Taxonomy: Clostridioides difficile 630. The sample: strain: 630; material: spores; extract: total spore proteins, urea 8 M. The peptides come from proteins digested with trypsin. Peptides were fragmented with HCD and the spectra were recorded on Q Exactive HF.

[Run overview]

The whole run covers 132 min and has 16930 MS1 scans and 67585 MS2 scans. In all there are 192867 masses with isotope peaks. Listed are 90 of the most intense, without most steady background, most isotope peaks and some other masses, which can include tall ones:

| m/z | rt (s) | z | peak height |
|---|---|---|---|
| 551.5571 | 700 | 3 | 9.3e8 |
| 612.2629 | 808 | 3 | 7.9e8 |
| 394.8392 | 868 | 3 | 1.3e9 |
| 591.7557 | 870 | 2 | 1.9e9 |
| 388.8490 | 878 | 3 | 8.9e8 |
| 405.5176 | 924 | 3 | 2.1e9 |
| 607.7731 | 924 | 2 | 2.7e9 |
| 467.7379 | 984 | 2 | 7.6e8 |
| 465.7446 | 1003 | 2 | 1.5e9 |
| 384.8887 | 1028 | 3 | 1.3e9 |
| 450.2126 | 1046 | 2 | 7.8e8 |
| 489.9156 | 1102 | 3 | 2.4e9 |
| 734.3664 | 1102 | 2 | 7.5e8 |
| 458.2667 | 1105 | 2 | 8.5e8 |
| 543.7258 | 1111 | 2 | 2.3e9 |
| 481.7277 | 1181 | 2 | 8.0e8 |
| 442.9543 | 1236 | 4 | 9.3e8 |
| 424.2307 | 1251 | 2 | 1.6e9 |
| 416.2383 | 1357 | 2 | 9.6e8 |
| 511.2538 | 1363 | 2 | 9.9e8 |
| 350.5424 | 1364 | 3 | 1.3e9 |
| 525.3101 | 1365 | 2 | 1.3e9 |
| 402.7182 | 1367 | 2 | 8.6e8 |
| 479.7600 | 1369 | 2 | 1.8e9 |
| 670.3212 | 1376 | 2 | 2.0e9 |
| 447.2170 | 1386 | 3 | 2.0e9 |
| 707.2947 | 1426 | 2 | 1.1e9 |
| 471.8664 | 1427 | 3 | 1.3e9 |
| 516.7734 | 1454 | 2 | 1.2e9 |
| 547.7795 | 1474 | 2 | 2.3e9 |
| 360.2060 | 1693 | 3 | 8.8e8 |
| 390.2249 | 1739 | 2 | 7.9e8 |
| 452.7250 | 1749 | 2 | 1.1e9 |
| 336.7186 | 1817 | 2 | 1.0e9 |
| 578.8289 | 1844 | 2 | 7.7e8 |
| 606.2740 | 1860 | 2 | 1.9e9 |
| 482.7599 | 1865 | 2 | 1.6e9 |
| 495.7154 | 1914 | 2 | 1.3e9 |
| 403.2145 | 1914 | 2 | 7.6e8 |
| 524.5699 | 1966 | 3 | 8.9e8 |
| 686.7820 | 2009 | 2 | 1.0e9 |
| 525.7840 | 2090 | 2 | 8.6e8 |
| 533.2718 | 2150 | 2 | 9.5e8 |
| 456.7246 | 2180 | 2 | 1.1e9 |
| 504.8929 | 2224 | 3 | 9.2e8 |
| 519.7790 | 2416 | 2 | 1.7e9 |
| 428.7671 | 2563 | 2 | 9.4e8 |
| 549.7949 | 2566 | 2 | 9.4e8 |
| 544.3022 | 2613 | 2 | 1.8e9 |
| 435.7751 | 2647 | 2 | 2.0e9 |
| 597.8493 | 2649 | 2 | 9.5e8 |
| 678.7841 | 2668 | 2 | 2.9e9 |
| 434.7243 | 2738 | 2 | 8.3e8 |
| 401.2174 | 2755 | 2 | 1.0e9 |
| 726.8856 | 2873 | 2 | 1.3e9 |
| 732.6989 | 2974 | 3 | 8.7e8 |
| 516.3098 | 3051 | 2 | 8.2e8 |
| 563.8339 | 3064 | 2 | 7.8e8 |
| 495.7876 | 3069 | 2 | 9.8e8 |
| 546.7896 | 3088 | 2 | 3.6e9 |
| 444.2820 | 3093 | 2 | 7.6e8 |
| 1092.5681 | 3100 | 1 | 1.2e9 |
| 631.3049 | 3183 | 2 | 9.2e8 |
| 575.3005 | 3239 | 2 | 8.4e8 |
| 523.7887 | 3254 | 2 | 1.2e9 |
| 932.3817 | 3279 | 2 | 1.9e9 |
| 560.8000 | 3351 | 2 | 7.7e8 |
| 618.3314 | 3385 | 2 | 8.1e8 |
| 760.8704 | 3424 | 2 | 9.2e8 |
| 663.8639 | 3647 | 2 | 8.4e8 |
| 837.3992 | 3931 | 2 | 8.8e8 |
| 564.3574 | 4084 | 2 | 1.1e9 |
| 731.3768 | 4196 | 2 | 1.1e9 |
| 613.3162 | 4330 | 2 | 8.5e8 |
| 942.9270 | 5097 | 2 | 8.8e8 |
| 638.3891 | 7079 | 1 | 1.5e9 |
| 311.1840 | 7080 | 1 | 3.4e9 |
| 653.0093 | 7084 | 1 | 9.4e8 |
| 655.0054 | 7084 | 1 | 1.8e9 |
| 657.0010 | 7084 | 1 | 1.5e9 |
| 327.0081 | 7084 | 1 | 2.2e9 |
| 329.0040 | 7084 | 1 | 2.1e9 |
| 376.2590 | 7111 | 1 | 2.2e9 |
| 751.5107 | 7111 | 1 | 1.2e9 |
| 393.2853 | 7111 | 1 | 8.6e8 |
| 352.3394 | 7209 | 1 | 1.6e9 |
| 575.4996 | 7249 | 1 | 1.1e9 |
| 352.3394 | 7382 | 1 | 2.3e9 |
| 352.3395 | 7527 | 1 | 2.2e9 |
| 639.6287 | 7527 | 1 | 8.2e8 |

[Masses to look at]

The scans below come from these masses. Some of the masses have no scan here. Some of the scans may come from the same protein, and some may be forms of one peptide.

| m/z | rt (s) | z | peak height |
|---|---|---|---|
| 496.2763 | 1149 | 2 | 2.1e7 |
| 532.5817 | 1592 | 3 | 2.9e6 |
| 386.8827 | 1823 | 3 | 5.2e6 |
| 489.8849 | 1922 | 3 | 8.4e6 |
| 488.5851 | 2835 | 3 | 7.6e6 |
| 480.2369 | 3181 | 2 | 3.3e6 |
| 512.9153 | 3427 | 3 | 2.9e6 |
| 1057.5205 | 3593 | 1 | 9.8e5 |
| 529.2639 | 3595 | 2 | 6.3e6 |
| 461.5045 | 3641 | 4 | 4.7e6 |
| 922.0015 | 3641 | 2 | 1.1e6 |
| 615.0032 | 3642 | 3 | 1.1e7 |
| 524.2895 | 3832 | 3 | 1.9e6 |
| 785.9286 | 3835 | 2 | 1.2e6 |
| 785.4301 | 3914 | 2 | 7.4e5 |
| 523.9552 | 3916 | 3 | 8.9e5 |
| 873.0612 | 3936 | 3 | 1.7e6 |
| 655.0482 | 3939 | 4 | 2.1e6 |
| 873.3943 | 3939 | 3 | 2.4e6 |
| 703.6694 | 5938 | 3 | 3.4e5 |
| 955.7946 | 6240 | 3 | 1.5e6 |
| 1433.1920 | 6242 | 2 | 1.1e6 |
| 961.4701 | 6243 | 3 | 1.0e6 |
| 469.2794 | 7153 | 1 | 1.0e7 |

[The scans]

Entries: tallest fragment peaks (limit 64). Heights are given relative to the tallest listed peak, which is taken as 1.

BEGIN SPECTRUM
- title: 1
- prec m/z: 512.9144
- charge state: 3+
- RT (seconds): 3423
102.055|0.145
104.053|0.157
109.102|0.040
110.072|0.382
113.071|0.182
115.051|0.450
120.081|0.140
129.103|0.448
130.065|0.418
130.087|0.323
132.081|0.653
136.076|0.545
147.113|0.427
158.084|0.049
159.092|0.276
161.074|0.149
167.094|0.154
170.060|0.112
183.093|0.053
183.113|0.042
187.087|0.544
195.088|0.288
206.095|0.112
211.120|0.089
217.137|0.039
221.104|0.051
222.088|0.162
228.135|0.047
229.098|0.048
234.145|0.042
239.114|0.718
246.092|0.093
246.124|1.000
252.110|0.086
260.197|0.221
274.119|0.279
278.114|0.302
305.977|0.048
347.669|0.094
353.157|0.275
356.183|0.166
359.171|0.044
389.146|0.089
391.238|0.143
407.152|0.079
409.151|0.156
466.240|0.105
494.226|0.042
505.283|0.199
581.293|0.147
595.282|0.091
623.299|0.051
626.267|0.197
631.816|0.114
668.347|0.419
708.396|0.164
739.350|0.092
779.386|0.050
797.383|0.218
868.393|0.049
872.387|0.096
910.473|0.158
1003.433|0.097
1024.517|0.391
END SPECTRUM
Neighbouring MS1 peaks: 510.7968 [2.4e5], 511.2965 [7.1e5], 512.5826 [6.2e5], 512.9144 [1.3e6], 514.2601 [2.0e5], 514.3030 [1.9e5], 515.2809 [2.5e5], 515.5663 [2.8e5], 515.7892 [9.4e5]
Best candidate: SWTHNLEYNMLK via the M+1 peak, confident
Source protein: ATP-binding protein (CD630_14170, Q18BT6)
Peak labels:
m/z 246.124: a2
m/z 239.114: TH internal
m/z 136.076: imm Y
m/z 129.103: y1-H2O
m/z 147.113: y1
m/z 668.347: y5
m/z 1024.517: y8
m/z 110.072: imm H
m/z 130.087: y1-NH3
m/z 278.114: YN internal
m/z 274.119: b2
m/z 159.092: imm W
m/z 353.157: THN internal
m/z 260.197: y2
m/z 797.383: y6
m/z 505.283: y4
m/z 626.267: b5
m/z 910.473: y7
m/z 104.053: imm M
m/z 581.293: y9++
m/z 102.055: imm E
m/z 391.238: y3
m/z 631.816: y10++
m/z 466.240: THNL internal
m/z 246.092: NM internal
m/z 739.350: b6
m/z 211.120: TH-CO internal
m/z 252.110: HN internal
m/z 623.299: y10-NH3++
m/z 221.104: TH-H2O internal
m/z 779.386: y6-H2O
m/z 868.393: b7
m/z 228.135: NL internal

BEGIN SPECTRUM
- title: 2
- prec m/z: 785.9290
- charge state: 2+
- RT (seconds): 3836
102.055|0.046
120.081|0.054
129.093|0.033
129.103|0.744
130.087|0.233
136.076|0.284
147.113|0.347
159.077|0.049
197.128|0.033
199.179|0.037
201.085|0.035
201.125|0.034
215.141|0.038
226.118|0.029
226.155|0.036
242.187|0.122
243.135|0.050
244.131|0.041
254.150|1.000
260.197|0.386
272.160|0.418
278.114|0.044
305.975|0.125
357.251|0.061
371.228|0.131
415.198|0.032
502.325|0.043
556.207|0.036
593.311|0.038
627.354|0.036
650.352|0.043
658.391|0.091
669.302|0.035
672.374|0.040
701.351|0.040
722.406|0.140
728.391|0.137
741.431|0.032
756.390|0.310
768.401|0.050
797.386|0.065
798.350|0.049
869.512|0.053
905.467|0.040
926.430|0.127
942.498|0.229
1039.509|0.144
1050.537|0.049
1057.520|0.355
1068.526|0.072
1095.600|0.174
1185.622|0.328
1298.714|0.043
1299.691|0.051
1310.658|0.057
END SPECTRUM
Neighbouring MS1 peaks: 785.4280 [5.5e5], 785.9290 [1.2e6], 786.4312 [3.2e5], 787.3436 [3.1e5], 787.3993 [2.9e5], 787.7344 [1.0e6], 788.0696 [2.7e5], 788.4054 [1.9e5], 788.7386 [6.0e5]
Best candidate: GTLIKDGYGYLEIK via the M+1 peak, confident
Source protein: ATP-binding protein (CD630_14170, Q18BT6)
Peak labels:
m/z 254.150: b3-H2O
m/z 129.103: y1-H2O
m/z 272.160: b3
m/z 260.197: y2
m/z 1057.520: y9
m/z 147.113: y1
m/z 1185.622: y10
m/z 136.076: imm Y
m/z 130.087: y1-NH3
m/z 942.498: y8
m/z 1039.509: y9-H2O
m/z 722.406: y6
m/z 371.228: y3-H2O
m/z 242.187: y2-H2O
m/z 1068.526: b10
m/z 1310.658: b12
m/z 243.135: LE internal
m/z 1050.537: b10-H2O
m/z 159.077: b2
m/z 102.055: imm E
m/z 278.114: GYG internal
m/z 502.325: y4
m/z 1298.714: y11
m/z 244.131: KD internal
m/z 905.467: b9
m/z 215.141: TL internal
m/z 593.311: y10++
m/z 197.128: TL-H2O internal

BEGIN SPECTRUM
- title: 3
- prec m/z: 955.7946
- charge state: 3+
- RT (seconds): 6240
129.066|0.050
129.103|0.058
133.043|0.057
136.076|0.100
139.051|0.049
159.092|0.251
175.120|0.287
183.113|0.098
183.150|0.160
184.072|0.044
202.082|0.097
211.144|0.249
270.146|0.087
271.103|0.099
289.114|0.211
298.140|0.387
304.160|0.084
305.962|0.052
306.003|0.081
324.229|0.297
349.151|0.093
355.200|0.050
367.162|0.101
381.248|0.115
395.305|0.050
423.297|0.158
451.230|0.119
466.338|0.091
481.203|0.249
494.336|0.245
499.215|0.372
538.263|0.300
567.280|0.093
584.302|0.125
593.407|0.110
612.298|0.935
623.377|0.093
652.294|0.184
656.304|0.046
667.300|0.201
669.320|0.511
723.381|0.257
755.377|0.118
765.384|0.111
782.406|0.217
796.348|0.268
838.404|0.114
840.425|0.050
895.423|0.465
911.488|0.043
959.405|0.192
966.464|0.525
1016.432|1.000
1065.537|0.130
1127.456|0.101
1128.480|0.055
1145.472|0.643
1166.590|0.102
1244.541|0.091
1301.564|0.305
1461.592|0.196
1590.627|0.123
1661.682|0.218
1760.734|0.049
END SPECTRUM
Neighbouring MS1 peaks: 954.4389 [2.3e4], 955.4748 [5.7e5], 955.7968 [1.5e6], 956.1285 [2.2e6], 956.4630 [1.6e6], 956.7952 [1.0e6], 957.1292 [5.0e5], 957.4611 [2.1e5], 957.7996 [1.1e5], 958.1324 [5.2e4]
Best candidate: [Gln->pyro-Glu]-QVSSNIGLPLLVAEC[Carbamidomethyl]GVEGYEESFER, confident
Source protein: ATP-binding protein (CD630_14170, Q18BT6)
Peak labels:
m/z 1016.432: y8
m/z 612.298: b6
m/z 1145.472: y9
m/z 669.320: b7
m/z 298.140: b3
m/z 499.215: b5
m/z 1301.564: y11
m/z 538.263: y4
m/z 324.229: LPL internal
m/z 175.120: y1
m/z 796.348: y6
m/z 481.203: b5-H2O
m/z 211.144: LP internal
m/z 494.336: PLLVA internal
m/z 1661.682: y14
m/z 782.406: b8
m/z 289.114: SSN internal
m/z 667.300: y5
m/z 1461.592: y12
m/z 959.405: y7
m/z 652.294: b7-NH3
m/z 183.150: LP-CO internal
m/z 423.297: PLLV internal
m/z 584.302: a6
m/z 1590.627: y13
m/z 451.230: y3
m/z 381.248: IGLP internal
m/z 765.384: b8-NH3
m/z 1127.456: y9-H2O
m/z 367.162: b4-H2O
m/z 136.076: imm Y
m/z 271.103: SSN-H2O internal
m/z 183.113: a2
m/z 202.082: SN internal
m/z 623.377: PLLVAE internal
m/z 1244.541: y10
m/z 270.146: a3
m/z 304.160: y2
m/z 133.043: imm C(cam)
m/z 1760.734: y15
m/z 184.072: SN-H2O internal

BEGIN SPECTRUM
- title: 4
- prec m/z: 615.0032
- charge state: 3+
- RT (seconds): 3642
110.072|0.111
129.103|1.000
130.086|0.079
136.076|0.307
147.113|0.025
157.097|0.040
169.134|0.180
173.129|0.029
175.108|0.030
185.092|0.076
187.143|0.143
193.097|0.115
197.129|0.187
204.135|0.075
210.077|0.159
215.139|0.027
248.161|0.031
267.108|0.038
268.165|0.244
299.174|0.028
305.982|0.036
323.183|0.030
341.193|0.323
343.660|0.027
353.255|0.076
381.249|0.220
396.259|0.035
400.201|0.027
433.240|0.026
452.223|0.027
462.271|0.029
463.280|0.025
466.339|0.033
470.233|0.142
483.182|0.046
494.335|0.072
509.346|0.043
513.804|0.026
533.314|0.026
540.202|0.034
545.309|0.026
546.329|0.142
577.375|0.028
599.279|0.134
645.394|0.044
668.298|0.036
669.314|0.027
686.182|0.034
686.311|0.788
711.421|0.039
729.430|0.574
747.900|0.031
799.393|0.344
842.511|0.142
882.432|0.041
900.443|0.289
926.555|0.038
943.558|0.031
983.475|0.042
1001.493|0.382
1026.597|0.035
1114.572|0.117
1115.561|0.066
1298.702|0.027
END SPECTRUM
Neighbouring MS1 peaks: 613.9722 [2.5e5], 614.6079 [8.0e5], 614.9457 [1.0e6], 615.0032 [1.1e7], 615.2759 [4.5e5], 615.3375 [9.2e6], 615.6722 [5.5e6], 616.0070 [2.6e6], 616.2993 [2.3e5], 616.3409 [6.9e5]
Best candidate: GYKPVALLTTISEEHGK, confident
Source protein: ATP-binding protein (CD630_14170, Q18BT6)
Peak labels:
m/z 129.103: y1-H2O
m/z 686.311: y6
m/z 729.430: b7
m/z 1001.493: y9
m/z 799.393: y7
m/z 341.193: y3
m/z 136.076: imm Y
m/z 900.443: y8
m/z 268.165: PVA internal
m/z 381.249: PVAL internal
m/z 197.129: PV internal
m/z 169.134: PV-CO internal
m/z 187.143: LT-CO internal
m/z 470.233: y4
m/z 842.511: b8
m/z 599.279: y5
m/z 1114.572: y10
m/z 193.097: a2
m/z 110.072: imm H
m/z 130.086: y1-NH3
m/z 204.135: y2
m/z 494.335: PVALL internal
m/z 483.182: SEEH internal
m/z 983.475: y9-H2O
m/z 882.432: y8-H2O
m/z 711.421: b7-H2O
m/z 267.108: EH internal
m/z 668.298: y6-H2O
m/z 396.259: KPVA internal
m/z 1026.597: b10-H2O
m/z 943.558: b9
m/z 323.183: y3-H2O
m/z 400.201: y7++
m/z 343.660: y6++
m/z 452.223: y4-H2O
m/z 215.139: LT internal
m/z 1298.702: y12
m/z 513.804: b10-H2O++
m/z 545.309: b5
m/z 147.113: y1
m/z 463.280: b9-H2O++

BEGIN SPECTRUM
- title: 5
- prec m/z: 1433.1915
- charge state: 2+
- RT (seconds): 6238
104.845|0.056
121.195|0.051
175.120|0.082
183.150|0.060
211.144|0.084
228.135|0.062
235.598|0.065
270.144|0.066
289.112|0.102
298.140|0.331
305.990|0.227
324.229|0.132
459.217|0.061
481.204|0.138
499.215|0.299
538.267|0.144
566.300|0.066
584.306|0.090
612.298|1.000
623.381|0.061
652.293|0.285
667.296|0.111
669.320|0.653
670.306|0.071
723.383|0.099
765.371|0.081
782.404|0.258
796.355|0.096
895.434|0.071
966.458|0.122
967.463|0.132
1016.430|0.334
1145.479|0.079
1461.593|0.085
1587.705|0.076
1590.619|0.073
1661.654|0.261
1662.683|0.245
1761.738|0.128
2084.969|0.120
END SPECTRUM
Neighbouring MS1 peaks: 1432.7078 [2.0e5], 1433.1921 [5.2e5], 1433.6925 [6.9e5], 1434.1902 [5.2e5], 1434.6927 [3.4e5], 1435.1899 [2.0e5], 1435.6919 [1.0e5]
The same neutral mass as scan 3, in a different charge state and at about the same time. The peaks in common include scan 3's y4, y5, y6, y8, y9, y12, y13 and y14.
Best candidate: [Gln->pyro-Glu]-QVSSNIGLPLLVAEC[Carbamidomethyl]GVEGYEESFER, probable
Source protein: ATP-binding protein (CD630_14170, Q18BT6)
Peak labels:
m/z 612.298: b6
m/z 669.320: b7
m/z 1016.430: y8
m/z 298.140: b3
m/z 499.215: b5
m/z 652.293: b7-NH3
m/z 1661.654: y14
m/z 782.404: b8
m/z 538.267: y4
m/z 481.204: b5-H2O
m/z 324.229: LPL internal
m/z 667.296: y5
m/z 289.112: SSN internal
m/z 796.355: y6
m/z 584.306: a6
m/z 1461.593: y12
m/z 211.144: LP internal
m/z 175.120: y1
m/z 765.371: b8-NH3
m/z 1145.479: y9
m/z 1590.619: y13
m/z 270.144: a3
m/z 228.135: NI internal
m/z 183.150: LP-CO internal

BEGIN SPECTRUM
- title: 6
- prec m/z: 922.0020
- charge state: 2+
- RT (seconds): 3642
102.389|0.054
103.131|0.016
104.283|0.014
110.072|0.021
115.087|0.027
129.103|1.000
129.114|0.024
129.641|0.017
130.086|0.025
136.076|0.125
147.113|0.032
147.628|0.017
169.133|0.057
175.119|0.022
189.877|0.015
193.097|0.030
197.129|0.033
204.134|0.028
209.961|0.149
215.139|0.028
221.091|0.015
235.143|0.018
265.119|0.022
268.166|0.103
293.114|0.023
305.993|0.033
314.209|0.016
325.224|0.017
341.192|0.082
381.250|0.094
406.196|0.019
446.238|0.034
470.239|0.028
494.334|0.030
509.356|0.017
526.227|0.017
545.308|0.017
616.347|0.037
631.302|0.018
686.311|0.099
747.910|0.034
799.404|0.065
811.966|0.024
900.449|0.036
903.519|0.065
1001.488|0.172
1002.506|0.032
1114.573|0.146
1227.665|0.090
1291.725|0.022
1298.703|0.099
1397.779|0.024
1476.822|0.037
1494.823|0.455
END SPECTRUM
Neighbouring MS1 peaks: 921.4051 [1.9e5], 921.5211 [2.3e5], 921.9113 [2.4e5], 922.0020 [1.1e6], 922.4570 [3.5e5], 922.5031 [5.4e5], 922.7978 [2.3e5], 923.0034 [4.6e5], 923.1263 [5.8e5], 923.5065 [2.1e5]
The same neutral mass as scan 4, in a different charge state and at about the same time. The peaks in common include that scan's y3, y4, y6, y7, y8, y9, y10 and y12.
Best candidate: GYKPVALLTTISEEHGK, confident
Source protein: ATP-binding protein (CD630_14170, Q18BT6)
Peak labels:
m/z 129.103: y1-H2O
m/z 1494.823: y14
m/z 1001.488: y9
m/z 1114.573: y10
m/z 136.076: imm Y
m/z 268.166: PVA internal
m/z 686.311: y6
m/z 1298.703: y12
m/z 381.250: PVAL internal
m/z 1227.665: y11
m/z 341.192: y3
m/z 799.404: y7
m/z 169.133: PV-CO internal
m/z 616.347: b6
m/z 1476.822: y14-H2O
m/z 900.449: y8
m/z 446.238: b4
m/z 747.910: y14++
m/z 197.129: PV internal
m/z 147.113: y1
m/z 193.097: a2
m/z 494.334: PVALL internal
m/z 470.239: y4
m/z 215.139: LT internal
m/z 204.134: y2
m/z 130.086: y1-NH3
m/z 811.966: y15++
m/z 1397.779: y13
m/z 110.072: imm H
m/z 545.308: b5
m/z 325.224: KPV internal
m/z 221.091: b2

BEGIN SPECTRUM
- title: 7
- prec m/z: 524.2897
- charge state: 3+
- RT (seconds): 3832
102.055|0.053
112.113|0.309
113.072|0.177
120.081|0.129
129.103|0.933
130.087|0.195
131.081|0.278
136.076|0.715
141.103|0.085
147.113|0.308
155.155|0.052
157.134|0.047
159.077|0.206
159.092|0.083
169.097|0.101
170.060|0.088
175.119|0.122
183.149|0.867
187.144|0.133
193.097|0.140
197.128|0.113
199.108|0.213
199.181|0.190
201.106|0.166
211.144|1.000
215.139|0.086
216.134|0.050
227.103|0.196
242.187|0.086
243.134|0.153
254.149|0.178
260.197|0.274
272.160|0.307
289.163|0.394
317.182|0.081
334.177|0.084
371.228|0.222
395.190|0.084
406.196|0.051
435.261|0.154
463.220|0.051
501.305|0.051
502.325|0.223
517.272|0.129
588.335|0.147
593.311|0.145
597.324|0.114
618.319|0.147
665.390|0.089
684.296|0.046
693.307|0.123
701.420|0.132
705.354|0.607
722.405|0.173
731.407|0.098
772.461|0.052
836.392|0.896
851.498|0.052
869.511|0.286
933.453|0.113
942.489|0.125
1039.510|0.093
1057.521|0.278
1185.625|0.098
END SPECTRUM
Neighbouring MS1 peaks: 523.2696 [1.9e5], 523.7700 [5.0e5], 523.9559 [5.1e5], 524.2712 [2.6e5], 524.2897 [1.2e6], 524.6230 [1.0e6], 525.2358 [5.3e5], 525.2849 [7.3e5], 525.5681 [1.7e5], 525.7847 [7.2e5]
Best candidate: GTLIKDGYGYLEIK via the M+1 peak, confident
Source protein: ATP-binding protein (CD630_14170, Q18BT6)
Peak labels:
m/z 129.103: y1-H2O
m/z 136.076: imm Y
m/z 147.113: y1
m/z 272.160: b3
m/z 131.081: a2
m/z 1057.521: y9
m/z 260.197: y2
m/z 502.325: y4
m/z 371.228: y3-H2O
m/z 159.077: b2
m/z 130.087: y1-NH3
m/z 254.149: b3-H2O
m/z 722.405: y6
m/z 593.311: y10++
m/z 942.489: y8
m/z 1185.625: y10
m/z 1039.510: y9-H2O
m/z 665.390: y5
m/z 242.187: y2-H2O
m/z 334.177: GYL internal
m/z 102.055: imm E
m/z 406.196: YLE internal
m/z 463.220: GYLE internal

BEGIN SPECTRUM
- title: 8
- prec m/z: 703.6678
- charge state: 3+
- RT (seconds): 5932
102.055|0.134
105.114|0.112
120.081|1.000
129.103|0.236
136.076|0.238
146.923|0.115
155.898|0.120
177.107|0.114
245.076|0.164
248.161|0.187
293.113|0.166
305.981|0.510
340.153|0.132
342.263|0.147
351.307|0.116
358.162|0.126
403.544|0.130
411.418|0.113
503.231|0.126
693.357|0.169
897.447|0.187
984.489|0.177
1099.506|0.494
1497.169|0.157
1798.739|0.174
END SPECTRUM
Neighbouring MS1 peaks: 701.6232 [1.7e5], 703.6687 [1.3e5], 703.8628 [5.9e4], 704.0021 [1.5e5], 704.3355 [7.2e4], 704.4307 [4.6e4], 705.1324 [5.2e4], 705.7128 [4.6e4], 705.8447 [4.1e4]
Best candidate: EDLVYEFIDSGFC[Carbamidomethyl]SVVTK via the M+1 peak, probable
Source protein: ATP-binding protein (CD630_14170, Q18BT6)
Peak labels:
m/z 120.081: imm F
m/z 1099.506: y10
m/z 136.076: imm Y
m/z 129.103: y1-H2O
m/z 897.447: y8
m/z 248.161: y2
m/z 984.489: y9
m/z 693.357: y6
m/z 293.113: YE internal
m/z 245.076: b2
m/z 102.055: a1
m/z 340.153: b3-H2O
m/z 358.162: b3

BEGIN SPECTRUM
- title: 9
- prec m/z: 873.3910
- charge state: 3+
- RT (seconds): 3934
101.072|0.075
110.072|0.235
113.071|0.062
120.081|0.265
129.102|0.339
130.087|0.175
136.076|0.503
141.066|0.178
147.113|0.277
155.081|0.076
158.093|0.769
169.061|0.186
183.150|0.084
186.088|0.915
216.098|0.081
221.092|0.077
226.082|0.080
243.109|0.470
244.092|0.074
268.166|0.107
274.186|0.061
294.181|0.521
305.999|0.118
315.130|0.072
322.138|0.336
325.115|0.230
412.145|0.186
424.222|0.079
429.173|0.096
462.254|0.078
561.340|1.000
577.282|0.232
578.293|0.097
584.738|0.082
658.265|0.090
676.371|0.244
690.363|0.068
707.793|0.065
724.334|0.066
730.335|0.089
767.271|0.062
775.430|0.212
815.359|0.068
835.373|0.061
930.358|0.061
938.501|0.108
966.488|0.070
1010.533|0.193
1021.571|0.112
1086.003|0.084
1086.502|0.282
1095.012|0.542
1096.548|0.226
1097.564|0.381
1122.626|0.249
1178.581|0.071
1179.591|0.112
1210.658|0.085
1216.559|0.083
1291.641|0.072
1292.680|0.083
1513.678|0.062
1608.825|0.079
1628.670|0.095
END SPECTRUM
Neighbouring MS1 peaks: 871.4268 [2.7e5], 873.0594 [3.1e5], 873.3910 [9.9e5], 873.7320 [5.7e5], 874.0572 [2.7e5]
Best candidate: DAGADPC[Carbamidomethyl]GEHGEYHTFVVDGPIFK, probable; alternatively NAGADPC[Carbamidomethyl]GEHGEYHTFVVDGPIFK via the M+1 peak, unlikely
Another sequence also explains some of the peaks.
Source protein: ATP-binding protein (CD630_14170, Q18BT6) (or a close relative)
Peak labels (best match):
m/z 561.340: y5
m/z 1095.012: y19++
m/z 294.181: y2
m/z 136.076: imm Y
m/z 129.102: y1-H2O
m/z 1086.502: y19-NH3++
m/z 147.113: y1
m/z 120.081: imm F
m/z 1122.626: y10
m/z 676.371: y6
m/z 110.072: imm H
m/z 775.430: y7
m/z 169.061: b2-H2O
m/z 412.145: b5-H2O
m/z 130.087: y1-NH3
m/z 1021.571: y9
m/z 268.166: GPI internal
m/z 1086.003: y19-H2O++
m/z 1216.559: y22++
m/z 216.098: a3
m/z 226.082: b3-H2O
m/z 1608.825: y14
m/z 155.081: GP internal
m/z 244.092: b3
m/z 315.130: b4

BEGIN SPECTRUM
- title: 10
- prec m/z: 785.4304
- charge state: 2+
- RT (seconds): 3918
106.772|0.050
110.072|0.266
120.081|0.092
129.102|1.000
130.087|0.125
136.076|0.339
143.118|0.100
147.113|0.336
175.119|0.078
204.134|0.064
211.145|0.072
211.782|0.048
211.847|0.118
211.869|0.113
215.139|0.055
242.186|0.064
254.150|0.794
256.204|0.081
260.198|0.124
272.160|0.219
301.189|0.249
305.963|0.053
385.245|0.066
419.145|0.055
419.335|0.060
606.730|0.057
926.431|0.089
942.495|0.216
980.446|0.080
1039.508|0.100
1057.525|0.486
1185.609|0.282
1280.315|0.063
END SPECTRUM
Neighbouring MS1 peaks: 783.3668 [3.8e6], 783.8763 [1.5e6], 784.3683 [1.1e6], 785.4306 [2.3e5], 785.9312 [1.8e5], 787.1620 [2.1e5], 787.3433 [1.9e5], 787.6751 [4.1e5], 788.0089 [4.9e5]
Best candidate: GTLIKDGYGYLEIK, probable
Source protein: ATP-binding protein (CD630_14170, Q18BT6)
Peak labels:
m/z 129.102: y1-H2O
m/z 254.150: b3-H2O
m/z 1057.525: y9
m/z 136.076: imm Y
m/z 147.113: y1
m/z 1185.609: y10
m/z 272.160: b3
m/z 942.495: y8
m/z 130.087: y1-NH3
m/z 260.198: y2
m/z 1039.508: y9-H2O
m/z 385.245: b4
m/z 242.186: y2-H2O
m/z 215.139: TL internal

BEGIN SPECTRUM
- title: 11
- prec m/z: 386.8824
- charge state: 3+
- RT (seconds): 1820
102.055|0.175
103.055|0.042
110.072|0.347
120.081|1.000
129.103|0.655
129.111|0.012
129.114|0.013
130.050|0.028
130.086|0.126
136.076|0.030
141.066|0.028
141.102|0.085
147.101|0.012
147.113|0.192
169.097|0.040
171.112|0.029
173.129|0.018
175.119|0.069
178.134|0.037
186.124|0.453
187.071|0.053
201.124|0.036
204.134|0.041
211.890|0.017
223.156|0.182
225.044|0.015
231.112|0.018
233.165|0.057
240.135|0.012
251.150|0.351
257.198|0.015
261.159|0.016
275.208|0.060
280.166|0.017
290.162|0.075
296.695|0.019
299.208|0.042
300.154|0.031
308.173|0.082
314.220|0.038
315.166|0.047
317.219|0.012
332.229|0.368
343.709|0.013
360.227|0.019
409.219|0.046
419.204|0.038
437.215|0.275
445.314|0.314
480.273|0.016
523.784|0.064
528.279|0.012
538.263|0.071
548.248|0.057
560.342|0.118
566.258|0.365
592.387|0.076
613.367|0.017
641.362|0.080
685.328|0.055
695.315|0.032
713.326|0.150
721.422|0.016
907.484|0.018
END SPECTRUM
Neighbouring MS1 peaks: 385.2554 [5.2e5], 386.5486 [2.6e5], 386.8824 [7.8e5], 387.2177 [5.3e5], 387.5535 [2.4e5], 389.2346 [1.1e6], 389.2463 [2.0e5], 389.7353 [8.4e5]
Best candidate: HLGEEFLGKK via the M+1 peak, confident
Source protein: ATP-binding protein (CD630_14170, Q18BT6)
Peak labels:
m/z 120.081: imm F
m/z 129.103: y1-H2O
m/z 186.124: GK internal
m/z 332.229: y3
m/z 566.258: b5
m/z 251.150: b2
m/z 110.072: imm H
m/z 445.314: y4
m/z 437.215: b4
m/z 147.113: y1
m/z 102.055: imm E
m/z 713.326: b6
m/z 130.086: y1-NH3
m/z 308.173: b3
m/z 592.387: y5
m/z 290.162: b3-H2O
m/z 538.263: a5
m/z 275.208: y2
m/z 233.165: FL-CO internal
m/z 548.248: b5-H2O
m/z 685.328: a6
m/z 187.071: GE internal
m/z 409.219: a4
m/z 299.208: LGK internal
m/z 419.204: b4-H2O
m/z 314.220: y3-H2O
m/z 695.315: b6-H2O
m/z 300.154: LGE internal
m/z 171.112: LG internal
m/z 296.695: y5++
m/z 907.484: y8
m/z 721.422: y6
m/z 261.159: FL internal
m/z 257.198: y2-H2O

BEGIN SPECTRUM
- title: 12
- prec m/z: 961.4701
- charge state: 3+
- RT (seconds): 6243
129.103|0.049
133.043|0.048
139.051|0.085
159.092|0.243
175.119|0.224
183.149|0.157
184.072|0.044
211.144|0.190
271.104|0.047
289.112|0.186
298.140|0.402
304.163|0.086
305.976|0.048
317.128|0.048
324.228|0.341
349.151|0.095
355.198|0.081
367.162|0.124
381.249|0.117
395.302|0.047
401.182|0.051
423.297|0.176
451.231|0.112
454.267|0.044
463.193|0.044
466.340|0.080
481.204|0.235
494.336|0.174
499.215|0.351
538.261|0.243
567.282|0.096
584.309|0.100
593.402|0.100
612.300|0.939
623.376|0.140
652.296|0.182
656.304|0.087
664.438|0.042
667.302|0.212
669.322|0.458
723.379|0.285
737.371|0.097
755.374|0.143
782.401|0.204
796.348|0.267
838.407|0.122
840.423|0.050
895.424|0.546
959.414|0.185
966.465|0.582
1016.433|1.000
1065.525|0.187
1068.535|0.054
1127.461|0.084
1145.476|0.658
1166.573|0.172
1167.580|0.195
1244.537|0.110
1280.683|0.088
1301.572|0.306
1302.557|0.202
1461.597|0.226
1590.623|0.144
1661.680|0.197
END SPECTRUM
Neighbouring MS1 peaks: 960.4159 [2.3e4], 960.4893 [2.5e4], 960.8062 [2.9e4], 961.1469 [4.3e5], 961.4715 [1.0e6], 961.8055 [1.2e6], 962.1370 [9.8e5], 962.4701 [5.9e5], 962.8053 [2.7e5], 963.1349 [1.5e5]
Against scan 5, this peptide measures about 17.02 Da heavier. Recurring here: that scan's y4, y5, y6, y8, y9, y12, y13 and y14.
Best candidate: QVSSNIGLPLLVAEC[Carbamidomethyl]GVEGYEESFER, confident
Source protein: ATP-binding protein (CD630_14170, Q18BT6)
Peak labels:
m/z 1016.433: y8
m/z 612.300: b6-NH3
m/z 1145.476: y9
m/z 669.322: b7-NH3
m/z 298.140: b3-NH3
m/z 499.215: b5-NH3
m/z 324.228: LPL internal
m/z 1301.572: y11
m/z 796.348: y6
m/z 538.261: y4
m/z 1461.597: y12
m/z 175.119: y1
m/z 667.302: y5
m/z 782.401: b8-NH3
m/z 1661.680: y14
m/z 211.144: LP internal
m/z 959.414: y7
m/z 423.297: PLLV internal
m/z 494.336: PLLVA internal
m/z 183.149: LP-CO internal
m/z 1590.623: y13
m/z 623.376: PLLVAE internal
m/z 381.249: IGLP internal
m/z 451.231: y3
m/z 1244.537: y10
m/z 304.163: y2
m/z 1127.461: y9-H2O
m/z 317.128: C[Carbamidomethyl]GV internal
m/z 133.043: imm C(cam)

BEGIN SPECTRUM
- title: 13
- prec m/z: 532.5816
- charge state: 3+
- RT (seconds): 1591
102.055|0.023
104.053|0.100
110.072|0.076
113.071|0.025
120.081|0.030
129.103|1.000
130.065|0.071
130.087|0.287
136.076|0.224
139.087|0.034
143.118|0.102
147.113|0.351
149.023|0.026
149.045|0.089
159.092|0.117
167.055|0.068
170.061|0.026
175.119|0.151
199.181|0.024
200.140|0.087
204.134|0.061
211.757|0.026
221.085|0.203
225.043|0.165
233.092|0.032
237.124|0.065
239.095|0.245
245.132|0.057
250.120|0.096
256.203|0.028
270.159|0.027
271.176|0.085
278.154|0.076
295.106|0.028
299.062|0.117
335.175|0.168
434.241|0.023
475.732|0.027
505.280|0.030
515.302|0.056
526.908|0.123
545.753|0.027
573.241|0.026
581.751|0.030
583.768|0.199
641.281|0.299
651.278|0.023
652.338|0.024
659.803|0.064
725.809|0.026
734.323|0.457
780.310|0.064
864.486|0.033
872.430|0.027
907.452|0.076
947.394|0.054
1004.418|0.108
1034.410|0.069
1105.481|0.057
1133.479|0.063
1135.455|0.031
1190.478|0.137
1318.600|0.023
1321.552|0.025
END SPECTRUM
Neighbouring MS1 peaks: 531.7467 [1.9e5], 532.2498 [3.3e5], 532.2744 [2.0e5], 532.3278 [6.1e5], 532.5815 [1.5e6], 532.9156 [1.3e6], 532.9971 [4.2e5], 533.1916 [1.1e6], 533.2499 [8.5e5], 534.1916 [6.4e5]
Best candidate: KWDTDRC[Carbamidomethyl]EAVGMK, confident
Source protein: ATP-binding protein (CD630_14170, Q18BT6)
Peak labels:
m/z 129.103: y1-H2O
m/z 734.323: y12++
m/z 147.113: y1
m/z 641.281: y11++
m/z 130.087: y1-NH3
m/z 583.768: y10++
m/z 335.175: y3
m/z 526.908: parent-NH3+++
m/z 159.092: imm W
m/z 104.053: imm M
m/z 278.154: y2
m/z 659.803: b11++
m/z 581.751: b9++
m/z 505.280: y5
m/z 475.732: y8++
m/z 725.809: y12-NH3++
m/z 573.241: b9-NH3++
m/z 1318.600: b11
m/z 102.055: imm E
m/z 434.241: y4
m/z 651.278: b11-NH3++

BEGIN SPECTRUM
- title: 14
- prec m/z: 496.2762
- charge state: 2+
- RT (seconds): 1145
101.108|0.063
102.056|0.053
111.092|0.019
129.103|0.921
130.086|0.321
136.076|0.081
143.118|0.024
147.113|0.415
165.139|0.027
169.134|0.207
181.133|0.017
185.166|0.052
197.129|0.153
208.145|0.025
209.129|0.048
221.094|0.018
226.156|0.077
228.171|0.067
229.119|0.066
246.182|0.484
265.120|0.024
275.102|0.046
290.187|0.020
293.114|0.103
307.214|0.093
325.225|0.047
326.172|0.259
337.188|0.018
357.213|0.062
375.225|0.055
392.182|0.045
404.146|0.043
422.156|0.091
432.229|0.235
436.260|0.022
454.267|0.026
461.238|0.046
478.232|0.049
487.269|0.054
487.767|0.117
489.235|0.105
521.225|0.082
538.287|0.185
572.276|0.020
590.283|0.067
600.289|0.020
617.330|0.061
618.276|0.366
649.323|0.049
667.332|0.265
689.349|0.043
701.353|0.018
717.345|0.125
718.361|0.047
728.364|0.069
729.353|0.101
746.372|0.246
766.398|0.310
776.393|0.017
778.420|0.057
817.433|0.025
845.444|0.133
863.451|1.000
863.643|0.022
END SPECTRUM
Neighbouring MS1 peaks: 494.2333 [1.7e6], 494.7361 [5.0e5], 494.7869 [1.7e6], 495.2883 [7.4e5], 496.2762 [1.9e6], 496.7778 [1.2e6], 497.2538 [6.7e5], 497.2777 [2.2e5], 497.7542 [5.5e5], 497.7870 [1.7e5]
Best candidate: KPVEYEVK, confident
Source protein: ATP-binding protein (CD630_14170, Q18BT6)
Peak labels:
m/z 863.451: y7
m/z 129.103: y1-H2O
m/z 246.182: y2
m/z 147.113: y1
m/z 618.276: PVEYE internal
m/z 130.086: y1-NH3
m/z 766.398: y6
m/z 667.332: y5
m/z 326.172: PVE internal
m/z 746.372: b6
m/z 432.229: y7++
m/z 169.134: PV-CO internal
m/z 538.287: y4
m/z 197.129: PV internal
m/z 845.444: b7
m/z 717.345: PVEYEV internal
m/z 487.767: parent-NH3++
m/z 489.235: PVEY internal
m/z 293.114: EY internal
m/z 729.353: b6-NH3
m/z 307.214: b3-H2O
m/z 422.156: EYE internal
m/z 521.225: VEYE internal
m/z 136.076: imm Y
m/z 226.156: b2
m/z 728.364: b6-H2O
m/z 228.171: y2-H2O
m/z 229.119: VE internal
m/z 101.108: a1
m/z 357.213: y3-H2O
m/z 617.330: b5
m/z 375.225: y3
m/z 487.269: parent-H2O++
m/z 102.056: imm E
m/z 649.323: y5-H2O
m/z 209.129: b2-NH3
m/z 325.225: b3
m/z 275.102: EY-H2O internal
m/z 392.182: VEY internal
m/z 404.146: EYE-H2O internal
m/z 454.267: b4
m/z 208.145: b2-H2O
m/z 265.120: EY-CO internal
m/z 436.260: b4-H2O

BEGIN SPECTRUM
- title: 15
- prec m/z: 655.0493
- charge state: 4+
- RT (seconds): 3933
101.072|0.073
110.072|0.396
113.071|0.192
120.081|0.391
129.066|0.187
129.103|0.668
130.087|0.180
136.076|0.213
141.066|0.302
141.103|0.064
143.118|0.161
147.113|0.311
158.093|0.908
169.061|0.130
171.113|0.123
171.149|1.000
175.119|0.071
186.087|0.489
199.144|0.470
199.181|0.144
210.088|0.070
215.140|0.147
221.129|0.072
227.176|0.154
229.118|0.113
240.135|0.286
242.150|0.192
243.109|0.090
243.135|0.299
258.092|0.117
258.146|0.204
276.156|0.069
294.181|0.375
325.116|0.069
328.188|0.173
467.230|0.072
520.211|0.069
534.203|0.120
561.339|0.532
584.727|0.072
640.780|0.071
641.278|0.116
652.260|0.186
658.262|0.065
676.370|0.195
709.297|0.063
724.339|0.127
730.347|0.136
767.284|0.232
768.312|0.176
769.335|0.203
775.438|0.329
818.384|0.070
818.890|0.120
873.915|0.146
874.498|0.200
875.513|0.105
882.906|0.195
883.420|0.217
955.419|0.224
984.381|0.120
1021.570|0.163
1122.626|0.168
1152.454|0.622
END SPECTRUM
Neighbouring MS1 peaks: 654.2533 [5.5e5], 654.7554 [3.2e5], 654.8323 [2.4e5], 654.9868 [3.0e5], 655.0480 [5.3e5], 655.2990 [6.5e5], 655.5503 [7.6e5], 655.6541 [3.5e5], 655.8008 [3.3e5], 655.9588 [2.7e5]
Best candidate: NAGADPC[Carbamidomethyl]GEHGEYHTFVVDGPIFK, probable
Source protein: ATP-binding protein (CD630_14170, Q18BT6)
Peak labels:
m/z 158.093: a2
m/z 129.103: y1-H2O
m/z 561.339: y5
m/z 186.087: b2
m/z 110.072: imm H
m/z 120.081: imm F
m/z 294.181: y2
m/z 775.438: y7
m/z 147.113: y1
m/z 136.076: imm Y
m/z 874.498: y8
m/z 676.370: y6
m/z 130.087: y1-NH3
m/z 1122.626: y10
m/z 1021.570: y9
m/z 730.347: y19+++
m/z 169.061: b2-NH3
m/z 243.109: b3

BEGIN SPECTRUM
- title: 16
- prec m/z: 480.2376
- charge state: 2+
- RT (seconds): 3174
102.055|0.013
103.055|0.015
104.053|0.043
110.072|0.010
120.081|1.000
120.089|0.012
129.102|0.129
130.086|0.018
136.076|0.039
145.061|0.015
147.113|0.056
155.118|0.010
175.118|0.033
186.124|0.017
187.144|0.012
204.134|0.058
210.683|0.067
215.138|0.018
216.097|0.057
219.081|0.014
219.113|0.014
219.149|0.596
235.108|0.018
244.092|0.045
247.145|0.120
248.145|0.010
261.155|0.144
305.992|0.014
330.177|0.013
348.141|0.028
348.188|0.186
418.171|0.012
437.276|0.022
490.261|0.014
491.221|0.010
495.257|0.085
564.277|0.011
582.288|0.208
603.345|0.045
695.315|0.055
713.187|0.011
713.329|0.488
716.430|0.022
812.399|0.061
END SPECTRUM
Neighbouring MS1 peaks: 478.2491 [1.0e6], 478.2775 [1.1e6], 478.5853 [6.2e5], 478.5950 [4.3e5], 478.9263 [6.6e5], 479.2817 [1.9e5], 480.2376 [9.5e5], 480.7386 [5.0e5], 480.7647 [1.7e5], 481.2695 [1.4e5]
Best candidate: FVMSFSGGK, confident
Source protein: ATP-binding protein (CD630_14170, Q18BT6)
Peak labels:
m/z 120.081: imm F
m/z 219.149: a2
m/z 713.329: y7
m/z 582.288: y6
m/z 348.188: y4
m/z 261.155: y3
m/z 129.102: y1-H2O
m/z 247.145: b2
m/z 495.257: y5
m/z 812.399: y8
m/z 204.134: y2
m/z 147.113: y1
m/z 695.315: y7-H2O
m/z 104.053: imm M
m/z 130.086: y1-NH3
m/z 235.108: SF internal
m/z 186.124: y2-H2O
m/z 145.061: SG internal
m/z 219.081: MS internal
m/z 330.177: y4-H2O
m/z 564.277: y6-H2O

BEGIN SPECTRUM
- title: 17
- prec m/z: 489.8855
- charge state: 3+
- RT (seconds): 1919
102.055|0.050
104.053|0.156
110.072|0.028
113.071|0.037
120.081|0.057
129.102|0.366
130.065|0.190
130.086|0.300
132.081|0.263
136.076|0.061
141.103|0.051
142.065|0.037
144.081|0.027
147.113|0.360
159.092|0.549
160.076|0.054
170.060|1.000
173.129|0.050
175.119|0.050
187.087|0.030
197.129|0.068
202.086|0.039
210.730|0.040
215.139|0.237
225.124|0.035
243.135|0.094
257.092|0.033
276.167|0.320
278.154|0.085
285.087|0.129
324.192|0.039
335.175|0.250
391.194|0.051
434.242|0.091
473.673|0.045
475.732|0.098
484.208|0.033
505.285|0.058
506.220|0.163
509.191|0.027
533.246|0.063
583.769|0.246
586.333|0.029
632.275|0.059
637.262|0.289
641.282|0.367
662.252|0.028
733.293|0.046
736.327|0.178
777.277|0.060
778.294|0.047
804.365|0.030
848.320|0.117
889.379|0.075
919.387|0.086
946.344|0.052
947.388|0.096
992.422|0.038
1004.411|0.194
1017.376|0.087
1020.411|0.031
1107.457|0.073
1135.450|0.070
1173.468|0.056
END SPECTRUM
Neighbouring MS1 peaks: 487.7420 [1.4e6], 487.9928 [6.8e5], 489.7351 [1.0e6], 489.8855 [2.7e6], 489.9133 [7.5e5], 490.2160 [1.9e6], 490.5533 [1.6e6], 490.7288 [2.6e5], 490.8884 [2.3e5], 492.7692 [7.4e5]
Relative to scan 13, the neutral mass is about 128.09 Da lighter. Recurring here: scan 13's y1, y2, y3, y4, y5, y8++, y10++ and y11++.
Best candidate: WDTDRC[Carbamidomethyl]EAVGMK, confident
Source protein: ATP-binding protein (CD630_14170, Q18BT6)
Peak labels:
m/z 159.092: imm W
m/z 641.282: y11++
m/z 129.102: y1-H2O
m/z 147.113: y1
m/z 130.086: y1-NH3
m/z 335.175: y3
m/z 583.769: y10++
m/z 104.053: imm M
m/z 475.732: y8++
m/z 434.242: y4
m/z 1017.376: b8-NH3
m/z 278.154: y2
m/z 533.246: y9++
m/z 632.275: y11-H2O++
m/z 505.285: y5
m/z 1173.468: b10-NH3
m/z 946.344: b7-NH3
m/z 102.055: imm E
m/z 473.673: b7-NH3++
m/z 484.208: parent-NH3+++
m/z 509.191: b8-NH3++

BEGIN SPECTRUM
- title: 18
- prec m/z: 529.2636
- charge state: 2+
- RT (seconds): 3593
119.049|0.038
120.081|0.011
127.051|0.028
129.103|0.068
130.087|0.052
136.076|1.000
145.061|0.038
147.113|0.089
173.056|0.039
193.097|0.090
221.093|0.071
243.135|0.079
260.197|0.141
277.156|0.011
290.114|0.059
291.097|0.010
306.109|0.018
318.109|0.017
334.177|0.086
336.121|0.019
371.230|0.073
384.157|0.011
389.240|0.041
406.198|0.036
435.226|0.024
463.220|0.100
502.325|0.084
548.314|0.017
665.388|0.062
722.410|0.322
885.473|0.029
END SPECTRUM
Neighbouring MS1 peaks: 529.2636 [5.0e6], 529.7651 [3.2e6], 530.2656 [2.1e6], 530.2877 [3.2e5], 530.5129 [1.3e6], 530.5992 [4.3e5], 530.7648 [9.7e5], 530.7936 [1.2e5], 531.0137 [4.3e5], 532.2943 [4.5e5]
Best candidate: DGYGYLEIK, confident
Source protein: ATP-binding protein (CD630_14170, Q18BT6)
Peak labels:
m/z 136.076: imm Y
m/z 722.410: y6
m/z 260.197: y2
m/z 463.220: GYLE internal
m/z 193.097: GY-CO internal
m/z 147.113: y1
m/z 334.177: GYL internal
m/z 502.325: y4
m/z 243.135: LE internal
m/z 371.230: y3-H2O
m/z 221.093: GY internal
m/z 129.103: y1-H2O
m/z 665.388: y5
m/z 130.087: y1-NH3
m/z 389.240: y3
m/z 173.056: b2
m/z 145.061: a2
m/z 406.198: YLE internal
m/z 885.473: y7
m/z 336.121: b3
m/z 318.109: b3-H2O
m/z 277.156: YL internal
m/z 384.157: YGY internal

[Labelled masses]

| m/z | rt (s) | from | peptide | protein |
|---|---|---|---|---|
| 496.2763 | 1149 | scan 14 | KPVEYEVK | ATP-binding protein (Q18BT6) |
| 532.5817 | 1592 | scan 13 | KWDTDRC[Carbamidomethyl]EAVGMK | ATP-binding protein (Q18BT6) |
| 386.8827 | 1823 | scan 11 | HLGEEFLGKK via the M+1 peak | ATP-binding protein (Q18BT6) |
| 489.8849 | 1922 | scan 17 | WDTDRC[Carbamidomethyl]EAVGMK | ATP-binding protein (Q18BT6) |
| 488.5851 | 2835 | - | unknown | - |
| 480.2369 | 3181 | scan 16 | FVMSFSGGK | ATP-binding protein (Q18BT6) |
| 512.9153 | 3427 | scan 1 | SWTHNLEYNMLK via the M+1 peak | ATP-binding protein (Q18BT6) |
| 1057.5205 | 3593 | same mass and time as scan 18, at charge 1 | DGYGYLEIK | ATP-binding protein (Q18BT6) |
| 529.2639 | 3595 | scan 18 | DGYGYLEIK | ATP-binding protein (Q18BT6) |
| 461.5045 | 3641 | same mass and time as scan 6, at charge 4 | GYKPVALLTTISEEHGK | ATP-binding protein (Q18BT6) |
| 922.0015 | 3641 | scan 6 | GYKPVALLTTISEEHGK | ATP-binding protein (Q18BT6) |
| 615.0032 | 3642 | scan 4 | GYKPVALLTTISEEHGK | ATP-binding protein (Q18BT6) |
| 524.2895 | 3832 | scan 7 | GTLIKDGYGYLEIK via the M+1 peak | ATP-binding protein (Q18BT6) |
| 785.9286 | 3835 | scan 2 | GTLIKDGYGYLEIK via the M+1 peak | ATP-binding protein (Q18BT6) |
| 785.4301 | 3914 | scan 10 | GTLIKDGYGYLEIK | ATP-binding protein (Q18BT6) |
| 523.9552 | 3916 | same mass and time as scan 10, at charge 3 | GTLIKDGYGYLEIK | ATP-binding protein (Q18BT6) |
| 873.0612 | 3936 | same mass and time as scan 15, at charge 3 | NAGADPC[Carbamidomethyl]GEHGEYHTFVVDGPIFK | ATP-binding protein (Q18BT6) |
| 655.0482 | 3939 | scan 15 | NAGADPC[Carbamidomethyl]GEHGEYHTFVVDGPIFK | ATP-binding protein (Q18BT6) |
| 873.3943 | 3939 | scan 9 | DAGADPC[Carbamidomethyl]GEHGEYHTFVVDGPIFK | ATP-binding protein (Q18BT6) (or a close relative) |
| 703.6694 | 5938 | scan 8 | EDLVYEFIDSGFC[Carbamidomethyl]SVVTK via the M+1 peak | ATP-binding protein (Q18BT6) |
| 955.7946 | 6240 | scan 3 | [Gln->pyro-Glu]-QVSSNIGLPLLVAEC[Carbamidomethyl]GVEGYEESFER | ATP-binding protein (Q18BT6) |
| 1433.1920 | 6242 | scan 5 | [Gln->pyro-Glu]-QVSSNIGLPLLVAEC[Carbamidomethyl]GVEGYEESFER | ATP-binding protein (Q18BT6) |
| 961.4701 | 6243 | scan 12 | QVSSNIGLPLLVAEC[Carbamidomethyl]GVEGYEESFER | ATP-binding protein (Q18BT6) |
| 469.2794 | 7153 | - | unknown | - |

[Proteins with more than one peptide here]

- Scans 1, 2, 3, 4, 5, 6, 7, 8, 9, 10, 11, 12, 13, 14, 15, 16, 17 and 18: 13 peptides of ATP-binding protein (CD630_14170, Q18BT6). These scans cover residues 12-20, 33-87, 112-124, 135-152, 157-166 and 177-222 of its 222 residues. 1 of the peptides could also come from a close relative.